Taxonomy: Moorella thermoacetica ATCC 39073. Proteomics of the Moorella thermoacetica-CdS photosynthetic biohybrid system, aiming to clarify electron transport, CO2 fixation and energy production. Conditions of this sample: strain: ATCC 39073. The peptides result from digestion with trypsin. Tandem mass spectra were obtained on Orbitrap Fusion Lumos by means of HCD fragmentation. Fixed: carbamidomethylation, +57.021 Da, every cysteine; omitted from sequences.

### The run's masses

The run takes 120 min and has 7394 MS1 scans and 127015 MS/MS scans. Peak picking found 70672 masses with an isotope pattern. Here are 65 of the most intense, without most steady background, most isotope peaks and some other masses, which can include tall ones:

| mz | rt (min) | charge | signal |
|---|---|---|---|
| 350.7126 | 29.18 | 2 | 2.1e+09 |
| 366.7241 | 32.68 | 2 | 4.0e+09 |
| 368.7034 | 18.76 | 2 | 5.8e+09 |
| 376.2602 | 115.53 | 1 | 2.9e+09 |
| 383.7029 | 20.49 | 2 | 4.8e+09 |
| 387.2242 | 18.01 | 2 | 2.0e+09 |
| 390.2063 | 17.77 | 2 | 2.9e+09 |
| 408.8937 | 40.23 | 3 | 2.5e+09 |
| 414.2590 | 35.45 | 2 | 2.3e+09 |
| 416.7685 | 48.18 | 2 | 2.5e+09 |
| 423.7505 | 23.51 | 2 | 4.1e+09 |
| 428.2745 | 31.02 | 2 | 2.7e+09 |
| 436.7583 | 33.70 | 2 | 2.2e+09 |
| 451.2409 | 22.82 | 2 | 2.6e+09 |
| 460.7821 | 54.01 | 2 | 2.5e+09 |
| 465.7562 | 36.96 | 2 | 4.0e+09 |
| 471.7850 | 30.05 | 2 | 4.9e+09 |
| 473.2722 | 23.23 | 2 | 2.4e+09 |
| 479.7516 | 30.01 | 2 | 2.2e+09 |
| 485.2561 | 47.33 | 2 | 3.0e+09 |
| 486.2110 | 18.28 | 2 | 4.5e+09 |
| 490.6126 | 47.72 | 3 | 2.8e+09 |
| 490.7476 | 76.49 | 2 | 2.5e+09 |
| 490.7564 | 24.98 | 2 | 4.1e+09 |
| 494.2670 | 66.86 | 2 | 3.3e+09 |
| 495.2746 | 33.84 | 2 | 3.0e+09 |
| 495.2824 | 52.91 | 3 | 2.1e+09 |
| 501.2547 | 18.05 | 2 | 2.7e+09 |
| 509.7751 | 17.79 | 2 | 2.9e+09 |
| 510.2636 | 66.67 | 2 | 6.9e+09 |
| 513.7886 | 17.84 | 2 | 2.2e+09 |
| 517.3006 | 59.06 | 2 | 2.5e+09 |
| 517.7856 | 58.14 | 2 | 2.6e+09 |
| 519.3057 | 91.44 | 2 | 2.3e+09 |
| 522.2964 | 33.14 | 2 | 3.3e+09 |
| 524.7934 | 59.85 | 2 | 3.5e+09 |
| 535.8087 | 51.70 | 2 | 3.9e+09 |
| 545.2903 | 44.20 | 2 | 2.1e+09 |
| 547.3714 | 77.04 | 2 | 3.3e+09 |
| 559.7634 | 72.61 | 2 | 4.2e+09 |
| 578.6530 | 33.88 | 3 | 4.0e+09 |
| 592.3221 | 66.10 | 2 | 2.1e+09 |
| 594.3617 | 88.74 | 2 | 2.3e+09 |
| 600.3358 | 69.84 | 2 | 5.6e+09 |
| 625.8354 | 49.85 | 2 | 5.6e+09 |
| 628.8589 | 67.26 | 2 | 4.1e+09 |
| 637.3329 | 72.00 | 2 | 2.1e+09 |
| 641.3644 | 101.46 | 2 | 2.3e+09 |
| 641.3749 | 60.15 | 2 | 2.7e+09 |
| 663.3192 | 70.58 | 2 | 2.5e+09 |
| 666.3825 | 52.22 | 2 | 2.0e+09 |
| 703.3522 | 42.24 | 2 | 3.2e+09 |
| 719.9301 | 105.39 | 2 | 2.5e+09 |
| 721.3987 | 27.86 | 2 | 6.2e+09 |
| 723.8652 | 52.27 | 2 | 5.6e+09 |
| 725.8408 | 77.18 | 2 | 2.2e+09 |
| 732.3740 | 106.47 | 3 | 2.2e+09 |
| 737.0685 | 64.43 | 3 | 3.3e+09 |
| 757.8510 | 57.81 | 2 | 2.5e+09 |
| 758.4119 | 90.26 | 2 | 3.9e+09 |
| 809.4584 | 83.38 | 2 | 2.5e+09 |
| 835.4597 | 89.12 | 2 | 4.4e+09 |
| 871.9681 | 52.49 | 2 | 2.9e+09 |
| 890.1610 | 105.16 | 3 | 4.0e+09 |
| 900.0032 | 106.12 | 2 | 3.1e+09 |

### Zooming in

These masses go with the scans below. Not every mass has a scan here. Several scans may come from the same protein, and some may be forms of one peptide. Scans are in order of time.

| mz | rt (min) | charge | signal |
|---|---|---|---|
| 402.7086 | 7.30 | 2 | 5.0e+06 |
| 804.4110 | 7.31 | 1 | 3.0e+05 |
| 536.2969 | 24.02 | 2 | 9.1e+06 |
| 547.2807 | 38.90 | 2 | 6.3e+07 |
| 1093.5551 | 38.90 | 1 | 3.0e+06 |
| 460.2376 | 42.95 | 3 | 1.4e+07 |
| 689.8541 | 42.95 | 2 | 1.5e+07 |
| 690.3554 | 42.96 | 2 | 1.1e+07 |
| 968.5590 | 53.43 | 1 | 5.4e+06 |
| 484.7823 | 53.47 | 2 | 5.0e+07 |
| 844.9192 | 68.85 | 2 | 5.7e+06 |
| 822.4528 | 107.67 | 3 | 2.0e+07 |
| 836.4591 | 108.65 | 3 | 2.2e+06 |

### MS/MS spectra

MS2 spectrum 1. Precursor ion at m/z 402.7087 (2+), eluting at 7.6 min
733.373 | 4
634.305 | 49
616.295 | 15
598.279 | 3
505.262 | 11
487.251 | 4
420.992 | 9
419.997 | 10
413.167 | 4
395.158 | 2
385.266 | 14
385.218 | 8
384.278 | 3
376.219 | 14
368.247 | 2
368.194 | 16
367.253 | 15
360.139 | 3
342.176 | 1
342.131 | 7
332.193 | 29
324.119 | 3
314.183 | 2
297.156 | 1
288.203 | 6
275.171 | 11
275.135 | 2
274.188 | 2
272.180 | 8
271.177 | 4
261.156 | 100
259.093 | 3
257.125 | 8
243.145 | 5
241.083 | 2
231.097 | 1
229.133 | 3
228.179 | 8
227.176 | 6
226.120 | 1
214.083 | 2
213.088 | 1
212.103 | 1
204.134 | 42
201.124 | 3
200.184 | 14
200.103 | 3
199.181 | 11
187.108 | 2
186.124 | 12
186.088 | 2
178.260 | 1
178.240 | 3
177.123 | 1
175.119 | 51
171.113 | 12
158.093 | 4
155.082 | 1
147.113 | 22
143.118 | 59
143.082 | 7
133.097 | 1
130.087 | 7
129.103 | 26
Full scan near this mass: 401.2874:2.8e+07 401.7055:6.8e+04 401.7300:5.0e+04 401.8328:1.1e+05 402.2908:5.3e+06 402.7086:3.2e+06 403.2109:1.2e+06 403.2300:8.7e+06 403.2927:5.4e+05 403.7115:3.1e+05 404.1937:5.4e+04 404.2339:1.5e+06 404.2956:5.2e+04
Fragment matches: {"y1": 147.113, "y2": 204.134, "y3": 275.171, "y4": 376.219, "y5": 505.262, "y6": 634.305, "y7": 733.373, "b2": 171.113, "y1-H2O": 129.103, "y1-NH3": 130.087, "y2-H2O": 186.124, "y2-NH3": 187.108, "y5-H2O": 487.251, "y6-H2O": 616.295, "a2": 143.118, "internal EET-H2O": 342.131, "internal EET": 360.139}
Leading candidate: AVEETAGK (very high, 99%)
From: Putative pyruvate, phosphate dikinase regulatory protein (Moth_0606, Q2RKV3)

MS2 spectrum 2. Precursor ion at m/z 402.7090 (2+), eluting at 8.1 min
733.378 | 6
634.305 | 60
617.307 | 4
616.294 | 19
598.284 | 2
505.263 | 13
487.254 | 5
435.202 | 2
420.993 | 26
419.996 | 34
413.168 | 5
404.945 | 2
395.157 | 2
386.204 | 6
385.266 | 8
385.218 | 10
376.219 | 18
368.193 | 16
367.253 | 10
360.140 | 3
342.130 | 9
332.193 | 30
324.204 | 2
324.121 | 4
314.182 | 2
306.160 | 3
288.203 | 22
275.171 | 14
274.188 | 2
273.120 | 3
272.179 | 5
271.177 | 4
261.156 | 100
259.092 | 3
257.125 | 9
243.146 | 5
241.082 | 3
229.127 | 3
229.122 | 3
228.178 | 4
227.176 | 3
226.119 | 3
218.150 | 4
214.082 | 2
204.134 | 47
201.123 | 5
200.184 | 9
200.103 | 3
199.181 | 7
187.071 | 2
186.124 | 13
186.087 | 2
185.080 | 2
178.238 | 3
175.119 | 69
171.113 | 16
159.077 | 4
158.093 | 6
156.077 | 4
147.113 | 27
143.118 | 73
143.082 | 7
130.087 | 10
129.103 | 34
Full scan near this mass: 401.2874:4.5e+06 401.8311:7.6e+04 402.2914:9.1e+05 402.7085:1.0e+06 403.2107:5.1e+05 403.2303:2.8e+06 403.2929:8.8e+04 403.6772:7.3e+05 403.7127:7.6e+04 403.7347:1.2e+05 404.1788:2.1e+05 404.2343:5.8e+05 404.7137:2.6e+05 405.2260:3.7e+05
Same precursor as scan 1 and at about the same time. Shared peaks include that scan's b2, y1, y2, y3, y4, y5, y6 and y7.
Fragment matches: {"y1": 147.113, "y2": 204.134, "y3": 275.171, "y4": 376.219, "y5": 505.263, "y6": 634.305, "y7": 733.378, "b2": 171.113, "y1-H2O": 129.103, "y1-NH3": 130.087, "y2-H2O": 186.124, "y5-H2O": 487.254, "y6-H2O": 616.294, "a2": 143.118, "internal EET-H2O": 342.130, "internal EET": 360.140}
Leading candidate: AVEETAGK (very high, 99%)
From: Putative pyruvate, phosphate dikinase regulatory protein (Moth_0606, Q2RKV3)

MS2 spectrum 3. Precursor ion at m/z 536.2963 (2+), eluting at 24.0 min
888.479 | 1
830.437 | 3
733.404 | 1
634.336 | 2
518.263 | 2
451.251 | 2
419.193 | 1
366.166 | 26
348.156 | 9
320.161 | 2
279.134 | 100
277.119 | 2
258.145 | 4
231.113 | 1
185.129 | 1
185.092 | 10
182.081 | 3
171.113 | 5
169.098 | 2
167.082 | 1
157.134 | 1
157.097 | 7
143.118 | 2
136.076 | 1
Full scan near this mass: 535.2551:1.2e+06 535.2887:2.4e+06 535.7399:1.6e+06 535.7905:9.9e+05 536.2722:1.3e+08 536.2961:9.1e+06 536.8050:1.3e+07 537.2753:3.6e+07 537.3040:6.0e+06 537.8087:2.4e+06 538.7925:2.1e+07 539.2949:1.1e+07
Fragment matches: {"y8": 830.437}
Leading candidate: LQGEVEAVAR (low, 50%)
From: Ribulose-phosphate 3-epimerase (rpe, Q2RK08), if the peptide is right

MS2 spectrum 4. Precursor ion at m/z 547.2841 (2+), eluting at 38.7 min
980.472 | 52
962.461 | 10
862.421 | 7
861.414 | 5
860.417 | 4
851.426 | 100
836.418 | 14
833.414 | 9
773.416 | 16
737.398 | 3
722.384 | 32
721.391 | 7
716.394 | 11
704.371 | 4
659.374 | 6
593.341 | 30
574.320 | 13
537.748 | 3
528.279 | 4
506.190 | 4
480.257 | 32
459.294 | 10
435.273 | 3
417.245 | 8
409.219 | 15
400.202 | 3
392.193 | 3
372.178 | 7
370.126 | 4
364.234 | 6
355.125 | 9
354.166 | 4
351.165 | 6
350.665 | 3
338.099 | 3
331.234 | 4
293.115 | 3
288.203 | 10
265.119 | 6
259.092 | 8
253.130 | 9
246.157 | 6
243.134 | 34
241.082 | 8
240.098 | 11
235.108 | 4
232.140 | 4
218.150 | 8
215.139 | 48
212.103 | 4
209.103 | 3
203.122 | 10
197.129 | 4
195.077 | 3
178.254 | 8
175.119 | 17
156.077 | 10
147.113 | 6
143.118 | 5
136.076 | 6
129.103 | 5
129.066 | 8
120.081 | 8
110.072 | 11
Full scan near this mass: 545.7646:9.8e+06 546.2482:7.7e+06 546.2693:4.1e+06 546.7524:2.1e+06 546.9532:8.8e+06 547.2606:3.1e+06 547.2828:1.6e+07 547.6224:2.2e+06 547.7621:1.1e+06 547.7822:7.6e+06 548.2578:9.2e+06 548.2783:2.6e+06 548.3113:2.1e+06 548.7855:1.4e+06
Fragment matches: {"y1": 175.119, "y2": 246.157, "y3": 409.219, "y4": 480.257, "y5": 593.341, "y6": 722.384, "y7": 851.426, "y8": 980.472, "b2": 243.134, "b3": 372.178, "y3-NH3": 392.193, "y6-H2O": 704.371, "y7-H2O": 833.414, "y8-H2O": 962.461, "b3-H2O": 354.166, "a2": 215.139, "internal AY": 235.108, "internal EE-H2O": 241.082, "internal EE": 259.092, "imm(Y)": 136.076}
Leading candidate: IEEELAYAR (high, 90%)
From: Putative pyruvate, phosphate dikinase regulatory protein (Moth_0606, Q2RKV3)
Likely interfering peptide: IIHATSNEGGLEELR/3 at m/z 546.95, with y2 288.203, b3 364.234, y3 417.245, b4 435.273, y5 659.374, y6 716.394, b7 737.398, y7 773.416

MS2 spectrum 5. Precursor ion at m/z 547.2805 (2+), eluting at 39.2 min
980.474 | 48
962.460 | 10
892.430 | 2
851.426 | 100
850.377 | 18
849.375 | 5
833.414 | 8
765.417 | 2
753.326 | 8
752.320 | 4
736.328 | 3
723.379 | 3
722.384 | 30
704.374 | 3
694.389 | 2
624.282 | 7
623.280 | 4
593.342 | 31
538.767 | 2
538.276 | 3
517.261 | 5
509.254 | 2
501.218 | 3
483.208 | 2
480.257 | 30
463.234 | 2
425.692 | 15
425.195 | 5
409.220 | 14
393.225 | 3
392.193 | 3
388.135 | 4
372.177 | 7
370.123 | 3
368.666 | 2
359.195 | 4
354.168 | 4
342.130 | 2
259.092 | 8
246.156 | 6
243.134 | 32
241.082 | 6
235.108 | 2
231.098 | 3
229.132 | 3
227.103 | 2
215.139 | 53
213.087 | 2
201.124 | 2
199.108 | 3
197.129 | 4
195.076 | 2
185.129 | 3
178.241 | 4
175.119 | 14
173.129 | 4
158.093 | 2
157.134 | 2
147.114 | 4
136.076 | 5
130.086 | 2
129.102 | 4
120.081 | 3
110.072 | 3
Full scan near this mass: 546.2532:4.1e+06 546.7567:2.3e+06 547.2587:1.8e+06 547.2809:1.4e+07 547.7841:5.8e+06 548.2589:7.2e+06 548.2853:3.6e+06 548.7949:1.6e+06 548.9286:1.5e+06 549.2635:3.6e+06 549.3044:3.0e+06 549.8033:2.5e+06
Same precursor as scan 4 and at about the same time. Shared peaks include scan 4's y1, y2, y3, y4, y5, y6, y7 and y8.
Fragment matches: {"y1": 175.119, "y2": 246.156, "y3": 409.220, "y4": 480.257, "y5": 593.342, "y6": 722.384, "y7": 851.426, "y8": 980.474, "b2": 243.134, "b3": 372.177, "b4": 501.218, "y1-NH3": 158.093, "y2-NH3": 229.132, "y3-NH3": 392.193, "y4-NH3": 463.234, "y6-H2O": 704.374, "y7-H2O": 833.414, "y8-H2O": 962.460, "b3-H2O": 354.168, "b4-H2O": 483.208, "a2": 215.139, "precursor-H2O^2": 538.276, "precursor-NH3^2": 538.767, "internal LA-CO": 157.134, "internal LA": 185.129, "internal EE-CO": 231.098, "internal AY": 235.108, "internal EE-H2O": 241.082, "internal EE": 259.092, "internal EEE-H2O": 370.123, "internal EEE": 388.135, "imm(Y)": 136.076}
Leading candidate: IEEELAYAR (very high, 99%)
From: Putative pyruvate, phosphate dikinase regulatory protein (Moth_0606, Q2RKV3)
Likely interfering peptide: LEPEDDFAR/2 at m/z 546.25, with y3 393.225, y5 623.280, y6 752.320, y7 849.375

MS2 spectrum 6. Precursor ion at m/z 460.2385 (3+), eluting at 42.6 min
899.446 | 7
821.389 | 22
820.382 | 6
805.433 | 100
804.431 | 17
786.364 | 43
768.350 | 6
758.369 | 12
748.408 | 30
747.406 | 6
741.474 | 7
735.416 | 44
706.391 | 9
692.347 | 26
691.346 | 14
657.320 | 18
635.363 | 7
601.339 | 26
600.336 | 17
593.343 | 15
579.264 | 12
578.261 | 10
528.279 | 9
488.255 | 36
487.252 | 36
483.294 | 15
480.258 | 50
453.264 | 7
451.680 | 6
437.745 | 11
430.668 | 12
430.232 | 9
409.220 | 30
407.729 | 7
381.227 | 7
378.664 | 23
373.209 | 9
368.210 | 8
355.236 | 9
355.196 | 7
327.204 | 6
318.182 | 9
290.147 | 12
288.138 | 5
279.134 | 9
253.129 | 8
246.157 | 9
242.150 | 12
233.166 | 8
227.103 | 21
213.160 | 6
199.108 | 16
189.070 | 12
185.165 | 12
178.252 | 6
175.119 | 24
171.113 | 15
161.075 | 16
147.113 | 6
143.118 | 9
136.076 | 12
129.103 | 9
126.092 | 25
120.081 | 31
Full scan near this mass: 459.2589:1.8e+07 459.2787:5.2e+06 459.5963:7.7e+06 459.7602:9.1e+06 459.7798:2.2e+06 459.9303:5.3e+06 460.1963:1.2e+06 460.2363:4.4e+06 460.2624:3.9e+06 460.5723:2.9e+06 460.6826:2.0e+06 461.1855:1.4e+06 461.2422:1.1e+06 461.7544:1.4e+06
Compared with scan 4, this peptide measures about 285.14 Da heavier. The peaks in common include that scan's y1, y2, y3, y4 and y5. Shifted by that mass: that scan's b2 to 528.279 (b4 here), b3 to 657.320 (b5 here).
Fragment matches: {"y1": 175.119, "y2": 246.157, "y3": 409.220, "y4": 480.258, "y5": 593.343, "b4": 528.279, "b5": 657.320, "b6": 786.364, "b7": 899.446, "b3-H2O": 381.227, "b6-H2O": 768.350, "a6": 758.369, "imm(Y)": 136.076}
Leading candidate: ERIEEELAYAR (very high, 99%)
From: Putative pyruvate, phosphate dikinase regulatory protein (Moth_0606, Q2RKV3)
Likely interfering peptide: IGFIGGPEK/2 at m/z 459.26, with y1 147.113, b2 171.113, b3 318.182, y3 373.209, y4 430.232, y5 487.252, y6 600.336, y7 747.406, y8 804.431

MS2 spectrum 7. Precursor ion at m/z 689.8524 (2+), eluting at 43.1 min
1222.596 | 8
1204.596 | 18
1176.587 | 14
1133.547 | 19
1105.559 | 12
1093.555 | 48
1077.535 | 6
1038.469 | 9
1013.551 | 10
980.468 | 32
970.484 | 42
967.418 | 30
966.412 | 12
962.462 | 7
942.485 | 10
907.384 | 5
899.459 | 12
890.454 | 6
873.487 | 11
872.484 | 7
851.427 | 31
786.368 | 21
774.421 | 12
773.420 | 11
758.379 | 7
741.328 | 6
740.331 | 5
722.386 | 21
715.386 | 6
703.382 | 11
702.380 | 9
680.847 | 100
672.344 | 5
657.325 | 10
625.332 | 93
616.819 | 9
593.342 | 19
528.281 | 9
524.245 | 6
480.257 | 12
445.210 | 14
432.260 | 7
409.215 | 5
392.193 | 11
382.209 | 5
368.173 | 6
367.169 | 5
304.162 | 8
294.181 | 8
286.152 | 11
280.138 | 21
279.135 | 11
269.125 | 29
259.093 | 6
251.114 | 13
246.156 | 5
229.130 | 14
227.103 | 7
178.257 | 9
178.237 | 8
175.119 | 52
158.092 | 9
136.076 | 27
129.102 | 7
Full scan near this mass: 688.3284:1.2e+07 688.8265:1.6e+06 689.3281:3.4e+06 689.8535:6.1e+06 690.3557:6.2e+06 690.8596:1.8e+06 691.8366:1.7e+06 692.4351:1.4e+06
Same neutral mass as scan 6, at another charge and at about the same time. Recurring here: that scan's b5, b6, b7, y1, y2, y3, y4 and y5.
Fragment matches: {"y1": 175.119, "y2": 246.156, "y3": 409.215, "y4": 480.257, "y5": 593.342, "y6": 722.386, "y7": 851.427, "y8": 980.468, "y9": 1093.555, "y10^2": 625.332, "b2": 286.152, "b4": 528.281, "b5": 657.325, "b6": 786.368, "b7": 899.459, "b8": 970.484, "b9": 1133.547, "b10": 1204.596, "y1-NH3": 158.092, "y2-NH3": 229.130, "y3-NH3": 392.193, "y8-H2O": 962.462, "y10-NH3^2": 616.819, "b2-NH3": 269.125, "b3-NH3": 382.209, "a8": 942.485, "a9": 1105.559, "a10": 1176.587, "precursor-H2O^2": 680.847, "internal EE": 259.093, "imm(Y)": 136.076}
Leading candidate: ERIEEELAYAR (very high, 99%)
From: Putative pyruvate, phosphate dikinase regulatory protein (Moth_0606, Q2RKV3)

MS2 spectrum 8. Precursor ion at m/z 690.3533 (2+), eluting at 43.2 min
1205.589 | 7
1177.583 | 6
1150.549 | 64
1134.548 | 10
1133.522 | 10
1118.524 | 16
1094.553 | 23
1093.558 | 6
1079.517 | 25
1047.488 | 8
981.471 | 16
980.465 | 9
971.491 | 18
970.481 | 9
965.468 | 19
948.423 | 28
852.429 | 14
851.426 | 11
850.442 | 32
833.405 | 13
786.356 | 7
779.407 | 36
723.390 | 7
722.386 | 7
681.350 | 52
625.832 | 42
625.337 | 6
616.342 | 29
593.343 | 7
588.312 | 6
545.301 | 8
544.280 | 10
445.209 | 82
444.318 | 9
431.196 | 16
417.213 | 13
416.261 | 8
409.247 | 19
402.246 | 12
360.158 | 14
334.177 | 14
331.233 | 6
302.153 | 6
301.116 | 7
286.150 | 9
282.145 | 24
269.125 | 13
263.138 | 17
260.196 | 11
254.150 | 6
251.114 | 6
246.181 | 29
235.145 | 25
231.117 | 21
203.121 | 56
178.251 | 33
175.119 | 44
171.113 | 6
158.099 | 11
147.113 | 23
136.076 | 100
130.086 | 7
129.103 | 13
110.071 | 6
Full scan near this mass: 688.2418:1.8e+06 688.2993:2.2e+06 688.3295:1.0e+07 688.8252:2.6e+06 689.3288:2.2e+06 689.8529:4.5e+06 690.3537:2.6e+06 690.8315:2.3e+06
Fragment matches: {"y1": 175.119, "y5": 593.343, "y6": 722.386, "y7": 851.426, "y8": 980.465, "y9": 1093.558, "y10^2": 625.337, "b2": 286.150, "b6": 786.356, "b8": 970.481, "y7-H2O": 833.405, "y7-H2O^2": 417.213, "b2-NH3": 269.125, "precursor-NH3^2": 681.350, "imm(Y)": 136.076, "y6 M+1": 723.390, "y7 M+1": 852.429, "b8 M+1": 971.491, "y8 M+1": 981.471, "y9 M+1": 1094.553}
Leading candidate: ERIEEELAYAR isolated at M+1 (very high, 99%)
From: Putative pyruvate, phosphate dikinase regulatory protein (Moth_0606, Q2RKV3)

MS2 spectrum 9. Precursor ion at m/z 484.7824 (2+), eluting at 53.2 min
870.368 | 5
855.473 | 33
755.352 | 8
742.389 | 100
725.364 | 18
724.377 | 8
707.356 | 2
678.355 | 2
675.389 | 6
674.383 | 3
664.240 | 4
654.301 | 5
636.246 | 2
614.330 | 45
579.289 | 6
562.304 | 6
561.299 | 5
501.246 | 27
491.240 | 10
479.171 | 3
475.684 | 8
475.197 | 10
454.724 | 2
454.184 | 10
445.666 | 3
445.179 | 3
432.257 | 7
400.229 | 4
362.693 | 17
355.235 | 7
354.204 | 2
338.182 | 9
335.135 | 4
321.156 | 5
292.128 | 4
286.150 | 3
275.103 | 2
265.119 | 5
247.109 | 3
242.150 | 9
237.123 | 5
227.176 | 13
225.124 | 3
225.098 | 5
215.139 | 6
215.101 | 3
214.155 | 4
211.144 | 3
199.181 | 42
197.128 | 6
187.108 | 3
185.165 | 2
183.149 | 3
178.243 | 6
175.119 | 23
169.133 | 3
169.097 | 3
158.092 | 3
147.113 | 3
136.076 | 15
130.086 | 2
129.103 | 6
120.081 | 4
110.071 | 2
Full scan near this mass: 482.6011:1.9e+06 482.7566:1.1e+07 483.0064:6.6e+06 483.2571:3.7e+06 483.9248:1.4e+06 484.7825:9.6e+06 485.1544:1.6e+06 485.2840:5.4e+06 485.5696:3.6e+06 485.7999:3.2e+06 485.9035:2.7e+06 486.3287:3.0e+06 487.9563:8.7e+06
Fragment matches: {"y1": 175.119, "y2": 338.182, "y3": 501.246, "y4": 614.330, "y5": 742.389, "y6": 855.473, "b2": 227.176, "b3": 355.235, "y1-NH3": 158.092, "y2-NH3": 321.156, "y5-NH3": 725.364, "a2": 199.181, "internal LQ-CO": 214.155, "internal LQ": 242.150, "imm(Y)": 136.076}
Leading candidate: ILQIYYR (very high, 99%)
From: Putative pyruvate, phosphate dikinase regulatory protein (Moth_0606, Q2RKV3)

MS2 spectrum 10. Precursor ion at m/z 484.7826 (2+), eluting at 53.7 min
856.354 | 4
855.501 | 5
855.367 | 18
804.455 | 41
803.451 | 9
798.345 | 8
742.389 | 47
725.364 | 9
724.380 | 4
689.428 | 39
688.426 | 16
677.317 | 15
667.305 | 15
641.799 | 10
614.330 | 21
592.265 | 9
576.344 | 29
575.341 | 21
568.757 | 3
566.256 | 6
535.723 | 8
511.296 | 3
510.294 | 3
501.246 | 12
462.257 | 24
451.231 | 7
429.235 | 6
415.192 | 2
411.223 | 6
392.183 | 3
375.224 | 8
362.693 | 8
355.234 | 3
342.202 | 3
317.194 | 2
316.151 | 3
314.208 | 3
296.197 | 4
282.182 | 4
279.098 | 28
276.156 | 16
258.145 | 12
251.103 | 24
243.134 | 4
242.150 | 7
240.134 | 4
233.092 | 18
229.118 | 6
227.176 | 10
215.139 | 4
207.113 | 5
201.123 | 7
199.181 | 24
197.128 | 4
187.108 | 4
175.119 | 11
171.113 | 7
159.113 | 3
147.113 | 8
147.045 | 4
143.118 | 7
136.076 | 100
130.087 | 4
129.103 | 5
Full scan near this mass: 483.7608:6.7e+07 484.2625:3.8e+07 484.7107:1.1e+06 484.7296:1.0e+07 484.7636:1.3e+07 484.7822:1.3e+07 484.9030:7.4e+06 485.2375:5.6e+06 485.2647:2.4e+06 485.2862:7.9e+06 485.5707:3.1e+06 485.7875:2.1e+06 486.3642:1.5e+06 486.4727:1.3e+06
Same precursor as scan 9. The peaks in common include scan 9's b2, b3, y1, y3, y4 and y5.
Fragment matches: {"y1": 175.119, "y3": 501.246, "y4": 614.330, "y5": 742.389, "b2": 227.176, "b3": 355.234, "y5-NH3": 725.364, "a2": 199.181, "imm(Y)": 136.076}
Leading candidate: ILQIYYR (high, 90%)
From: Putative pyruvate, phosphate dikinase regulatory protein (Moth_0606, Q2RKV3)
Likely interfering peptide: YDILSVEK/2 at m/z 483.76, with y1 147.113, y2 276.156, b2 279.098, y3 375.224, b3 392.183, y4 462.257, y5 575.341, y6 688.426, y7 803.451

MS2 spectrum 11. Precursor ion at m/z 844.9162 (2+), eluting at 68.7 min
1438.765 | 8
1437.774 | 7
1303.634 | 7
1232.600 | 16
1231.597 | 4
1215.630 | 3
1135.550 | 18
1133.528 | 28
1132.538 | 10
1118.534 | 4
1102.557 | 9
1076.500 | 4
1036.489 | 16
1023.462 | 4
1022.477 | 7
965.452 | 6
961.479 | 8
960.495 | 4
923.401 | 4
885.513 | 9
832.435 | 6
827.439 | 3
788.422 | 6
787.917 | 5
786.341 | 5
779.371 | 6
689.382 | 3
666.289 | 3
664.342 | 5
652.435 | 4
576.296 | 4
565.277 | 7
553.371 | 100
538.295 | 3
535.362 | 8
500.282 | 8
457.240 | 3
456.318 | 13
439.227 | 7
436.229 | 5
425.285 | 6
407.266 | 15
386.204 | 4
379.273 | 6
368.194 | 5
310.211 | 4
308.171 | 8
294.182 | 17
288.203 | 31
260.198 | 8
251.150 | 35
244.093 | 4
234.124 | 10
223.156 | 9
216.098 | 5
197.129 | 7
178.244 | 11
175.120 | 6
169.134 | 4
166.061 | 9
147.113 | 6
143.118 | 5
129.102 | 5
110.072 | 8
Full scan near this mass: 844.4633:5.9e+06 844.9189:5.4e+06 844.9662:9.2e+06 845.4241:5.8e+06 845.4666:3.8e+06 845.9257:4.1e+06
Fragment matches: {"y1": 147.113, "y5": 576.296, "y6": 689.382, "y8": 885.513, "y10": 1102.557, "y11": 1215.630, "y1-H2O": 129.102, "b7-H2O": 786.341}
Leading candidate: VMDQLGCPVIDVTNK (high, 90%)
From: Putative pyruvate, phosphate dikinase regulatory protein (Moth_0606, Q2RKV3)
Likely interfering peptide: LHGQEVDWAVPPVIK/2 at m/z 844.46, with b2 251.150, y2 260.198, b3 308.171, b4 436.229, y4 456.318, y5 553.371, y6 652.435, b6 664.342, b7 779.371, b8 965.452, b9 1036.489, b10 1135.550, b11 1232.600, y13 1437.774

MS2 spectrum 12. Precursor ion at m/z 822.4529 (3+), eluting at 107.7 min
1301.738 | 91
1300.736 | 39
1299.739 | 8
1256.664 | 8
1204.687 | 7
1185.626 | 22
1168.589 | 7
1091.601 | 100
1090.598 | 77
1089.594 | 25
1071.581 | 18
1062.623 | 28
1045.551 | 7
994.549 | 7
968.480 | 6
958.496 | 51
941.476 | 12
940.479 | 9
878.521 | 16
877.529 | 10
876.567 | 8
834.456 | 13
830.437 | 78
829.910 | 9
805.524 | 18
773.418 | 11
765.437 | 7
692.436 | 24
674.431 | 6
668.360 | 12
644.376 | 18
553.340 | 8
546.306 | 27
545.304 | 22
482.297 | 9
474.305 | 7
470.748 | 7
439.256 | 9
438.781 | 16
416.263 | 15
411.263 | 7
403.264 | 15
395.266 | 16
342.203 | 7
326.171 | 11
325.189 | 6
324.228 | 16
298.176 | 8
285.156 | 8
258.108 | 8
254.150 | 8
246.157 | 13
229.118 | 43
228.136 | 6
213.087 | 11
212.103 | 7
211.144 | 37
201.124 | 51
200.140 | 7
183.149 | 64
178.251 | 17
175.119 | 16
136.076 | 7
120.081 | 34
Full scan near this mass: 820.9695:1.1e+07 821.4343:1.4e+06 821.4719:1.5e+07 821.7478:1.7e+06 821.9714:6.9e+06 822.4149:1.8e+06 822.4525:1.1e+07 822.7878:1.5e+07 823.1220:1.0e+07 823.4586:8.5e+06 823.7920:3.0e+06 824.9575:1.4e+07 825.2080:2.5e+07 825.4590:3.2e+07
Fragment matches: {"y1": 175.119, "y2": 246.157, "y4": 416.263, "y5": 545.304, "y6": 644.376, "y7": 773.418, "y8": 830.437, "y9": 958.496, "y10": 1071.581, "y11": 1185.626, "y12": 1256.664, "b2": 211.144, "b3": 324.228, "b4": 395.266, "b7": 692.436, "b8": 805.524, "b11": 1062.623, "y9-H2O": 940.479, "y9-NH3": 941.476, "y9-H2O^2": 470.748, "y11-NH3": 1168.589, "b5-H2O": 474.305, "b7-H2O": 674.431, "a2": 183.149, "internal NL-CO": 200.140, "internal SL": 201.124, "internal NL": 228.136, "internal AAD": 258.108, "internal PSL": 298.176, "internal PSLL": 411.263, "internal PSLLA": 482.297, "internal PSLLAA": 553.340, "imm(F)": 120.081}
Leading candidate: PIIAPSLLAADFANLQGEVEAVAR (very high, 99%)
From: Ribulose-phosphate 3-epimerase (rpe, Q2RK08)
Likely interfering peptide: DLLPIPDLAELYLR/2 at m/z 820.97, with b2 229.118, b3 342.203, b4 439.256, y9 1089.594, y11 1299.739

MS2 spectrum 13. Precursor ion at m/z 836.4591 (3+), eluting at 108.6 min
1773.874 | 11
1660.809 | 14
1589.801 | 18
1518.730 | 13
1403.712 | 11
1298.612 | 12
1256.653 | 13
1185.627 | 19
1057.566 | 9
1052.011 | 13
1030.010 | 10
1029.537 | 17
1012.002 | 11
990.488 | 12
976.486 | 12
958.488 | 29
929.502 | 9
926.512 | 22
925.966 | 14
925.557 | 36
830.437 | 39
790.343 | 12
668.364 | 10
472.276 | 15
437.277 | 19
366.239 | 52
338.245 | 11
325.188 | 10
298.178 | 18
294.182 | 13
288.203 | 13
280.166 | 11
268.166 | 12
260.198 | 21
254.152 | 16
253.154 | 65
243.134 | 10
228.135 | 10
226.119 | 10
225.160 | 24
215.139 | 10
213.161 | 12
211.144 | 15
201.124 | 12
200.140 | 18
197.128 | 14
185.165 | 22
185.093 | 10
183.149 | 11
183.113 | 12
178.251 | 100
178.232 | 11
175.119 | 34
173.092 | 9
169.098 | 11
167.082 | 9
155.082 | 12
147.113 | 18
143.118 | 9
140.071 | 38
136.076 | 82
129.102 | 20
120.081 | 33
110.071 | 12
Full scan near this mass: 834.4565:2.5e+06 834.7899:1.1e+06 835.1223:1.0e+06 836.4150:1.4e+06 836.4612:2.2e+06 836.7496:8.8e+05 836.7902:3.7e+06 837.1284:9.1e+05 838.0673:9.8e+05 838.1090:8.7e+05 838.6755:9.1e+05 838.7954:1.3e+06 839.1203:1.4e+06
Against scan 12, the neutral mass is about 42.02 Da heavier. Recurring here: scan 12's y1, y8, y9, y11 and y12. Moved by the same mass: scan 12's b3 to 366.239, b4 to 437.277.
Fragment matches: {"y1": 175.119, "y8": 830.437, "y9": 958.488, "y11": 1185.627, "y12": 1256.653, "y13": 1403.712, "y14": 1518.730, "y15": 1589.801, "y16": 1660.809, "b1": 140.071, "b2": 253.154, "b3": 366.239, "b4": 437.277, "a2": 225.160, "a3": 338.245, "internal PSL-H2O": 280.166, "internal PSL": 298.178, "imm(F)": 120.081}
Leading candidate: [Acetyl]-PIIAPSLLAADFANLQGEVEAVAR (very high, 99%)
From: Ribulose-phosphate 3-epimerase (rpe, Q2RK08)

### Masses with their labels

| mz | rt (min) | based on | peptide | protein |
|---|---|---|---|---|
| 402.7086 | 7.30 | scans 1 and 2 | AVEETAGK | Moth_0606 |
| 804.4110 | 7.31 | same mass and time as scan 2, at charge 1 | AVEETAGK | Moth_0606 |
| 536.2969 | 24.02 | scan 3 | LQGEVEAVAR (uncertain) | rpe, if the peptide is right |
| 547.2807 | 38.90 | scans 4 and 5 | IEEELAYAR | Moth_0606 |
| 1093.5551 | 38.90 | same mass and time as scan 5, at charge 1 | IEEELAYAR | Moth_0606 |
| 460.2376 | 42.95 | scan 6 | ERIEEELAYAR | Moth_0606 |
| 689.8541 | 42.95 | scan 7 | ERIEEELAYAR | Moth_0606 |
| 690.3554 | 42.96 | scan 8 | ERIEEELAYAR isolated at M+1 | Moth_0606 |
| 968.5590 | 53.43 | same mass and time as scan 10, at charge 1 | ILQIYYR | Moth_0606 |
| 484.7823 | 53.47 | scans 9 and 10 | ILQIYYR | Moth_0606 |
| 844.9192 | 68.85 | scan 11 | VMDQLGCPVIDVTNK | Moth_0606 |
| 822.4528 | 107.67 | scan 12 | PIIAPSLLAADFANLQGEVEAVAR | rpe |
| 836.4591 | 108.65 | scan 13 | [Acetyl]-PIIAPSLLAADFANLQGEVEAVAR | rpe |

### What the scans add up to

- Scans 1, 2, 4, 5, 6, 7, 8, 9, 10 and 11: 5 peptides of Putative pyruvate, phosphate dikinase regulatory protein (Moth_0606, Q2RKV3). These scans cover residues 247-257 and 259-288 of its 294 residues.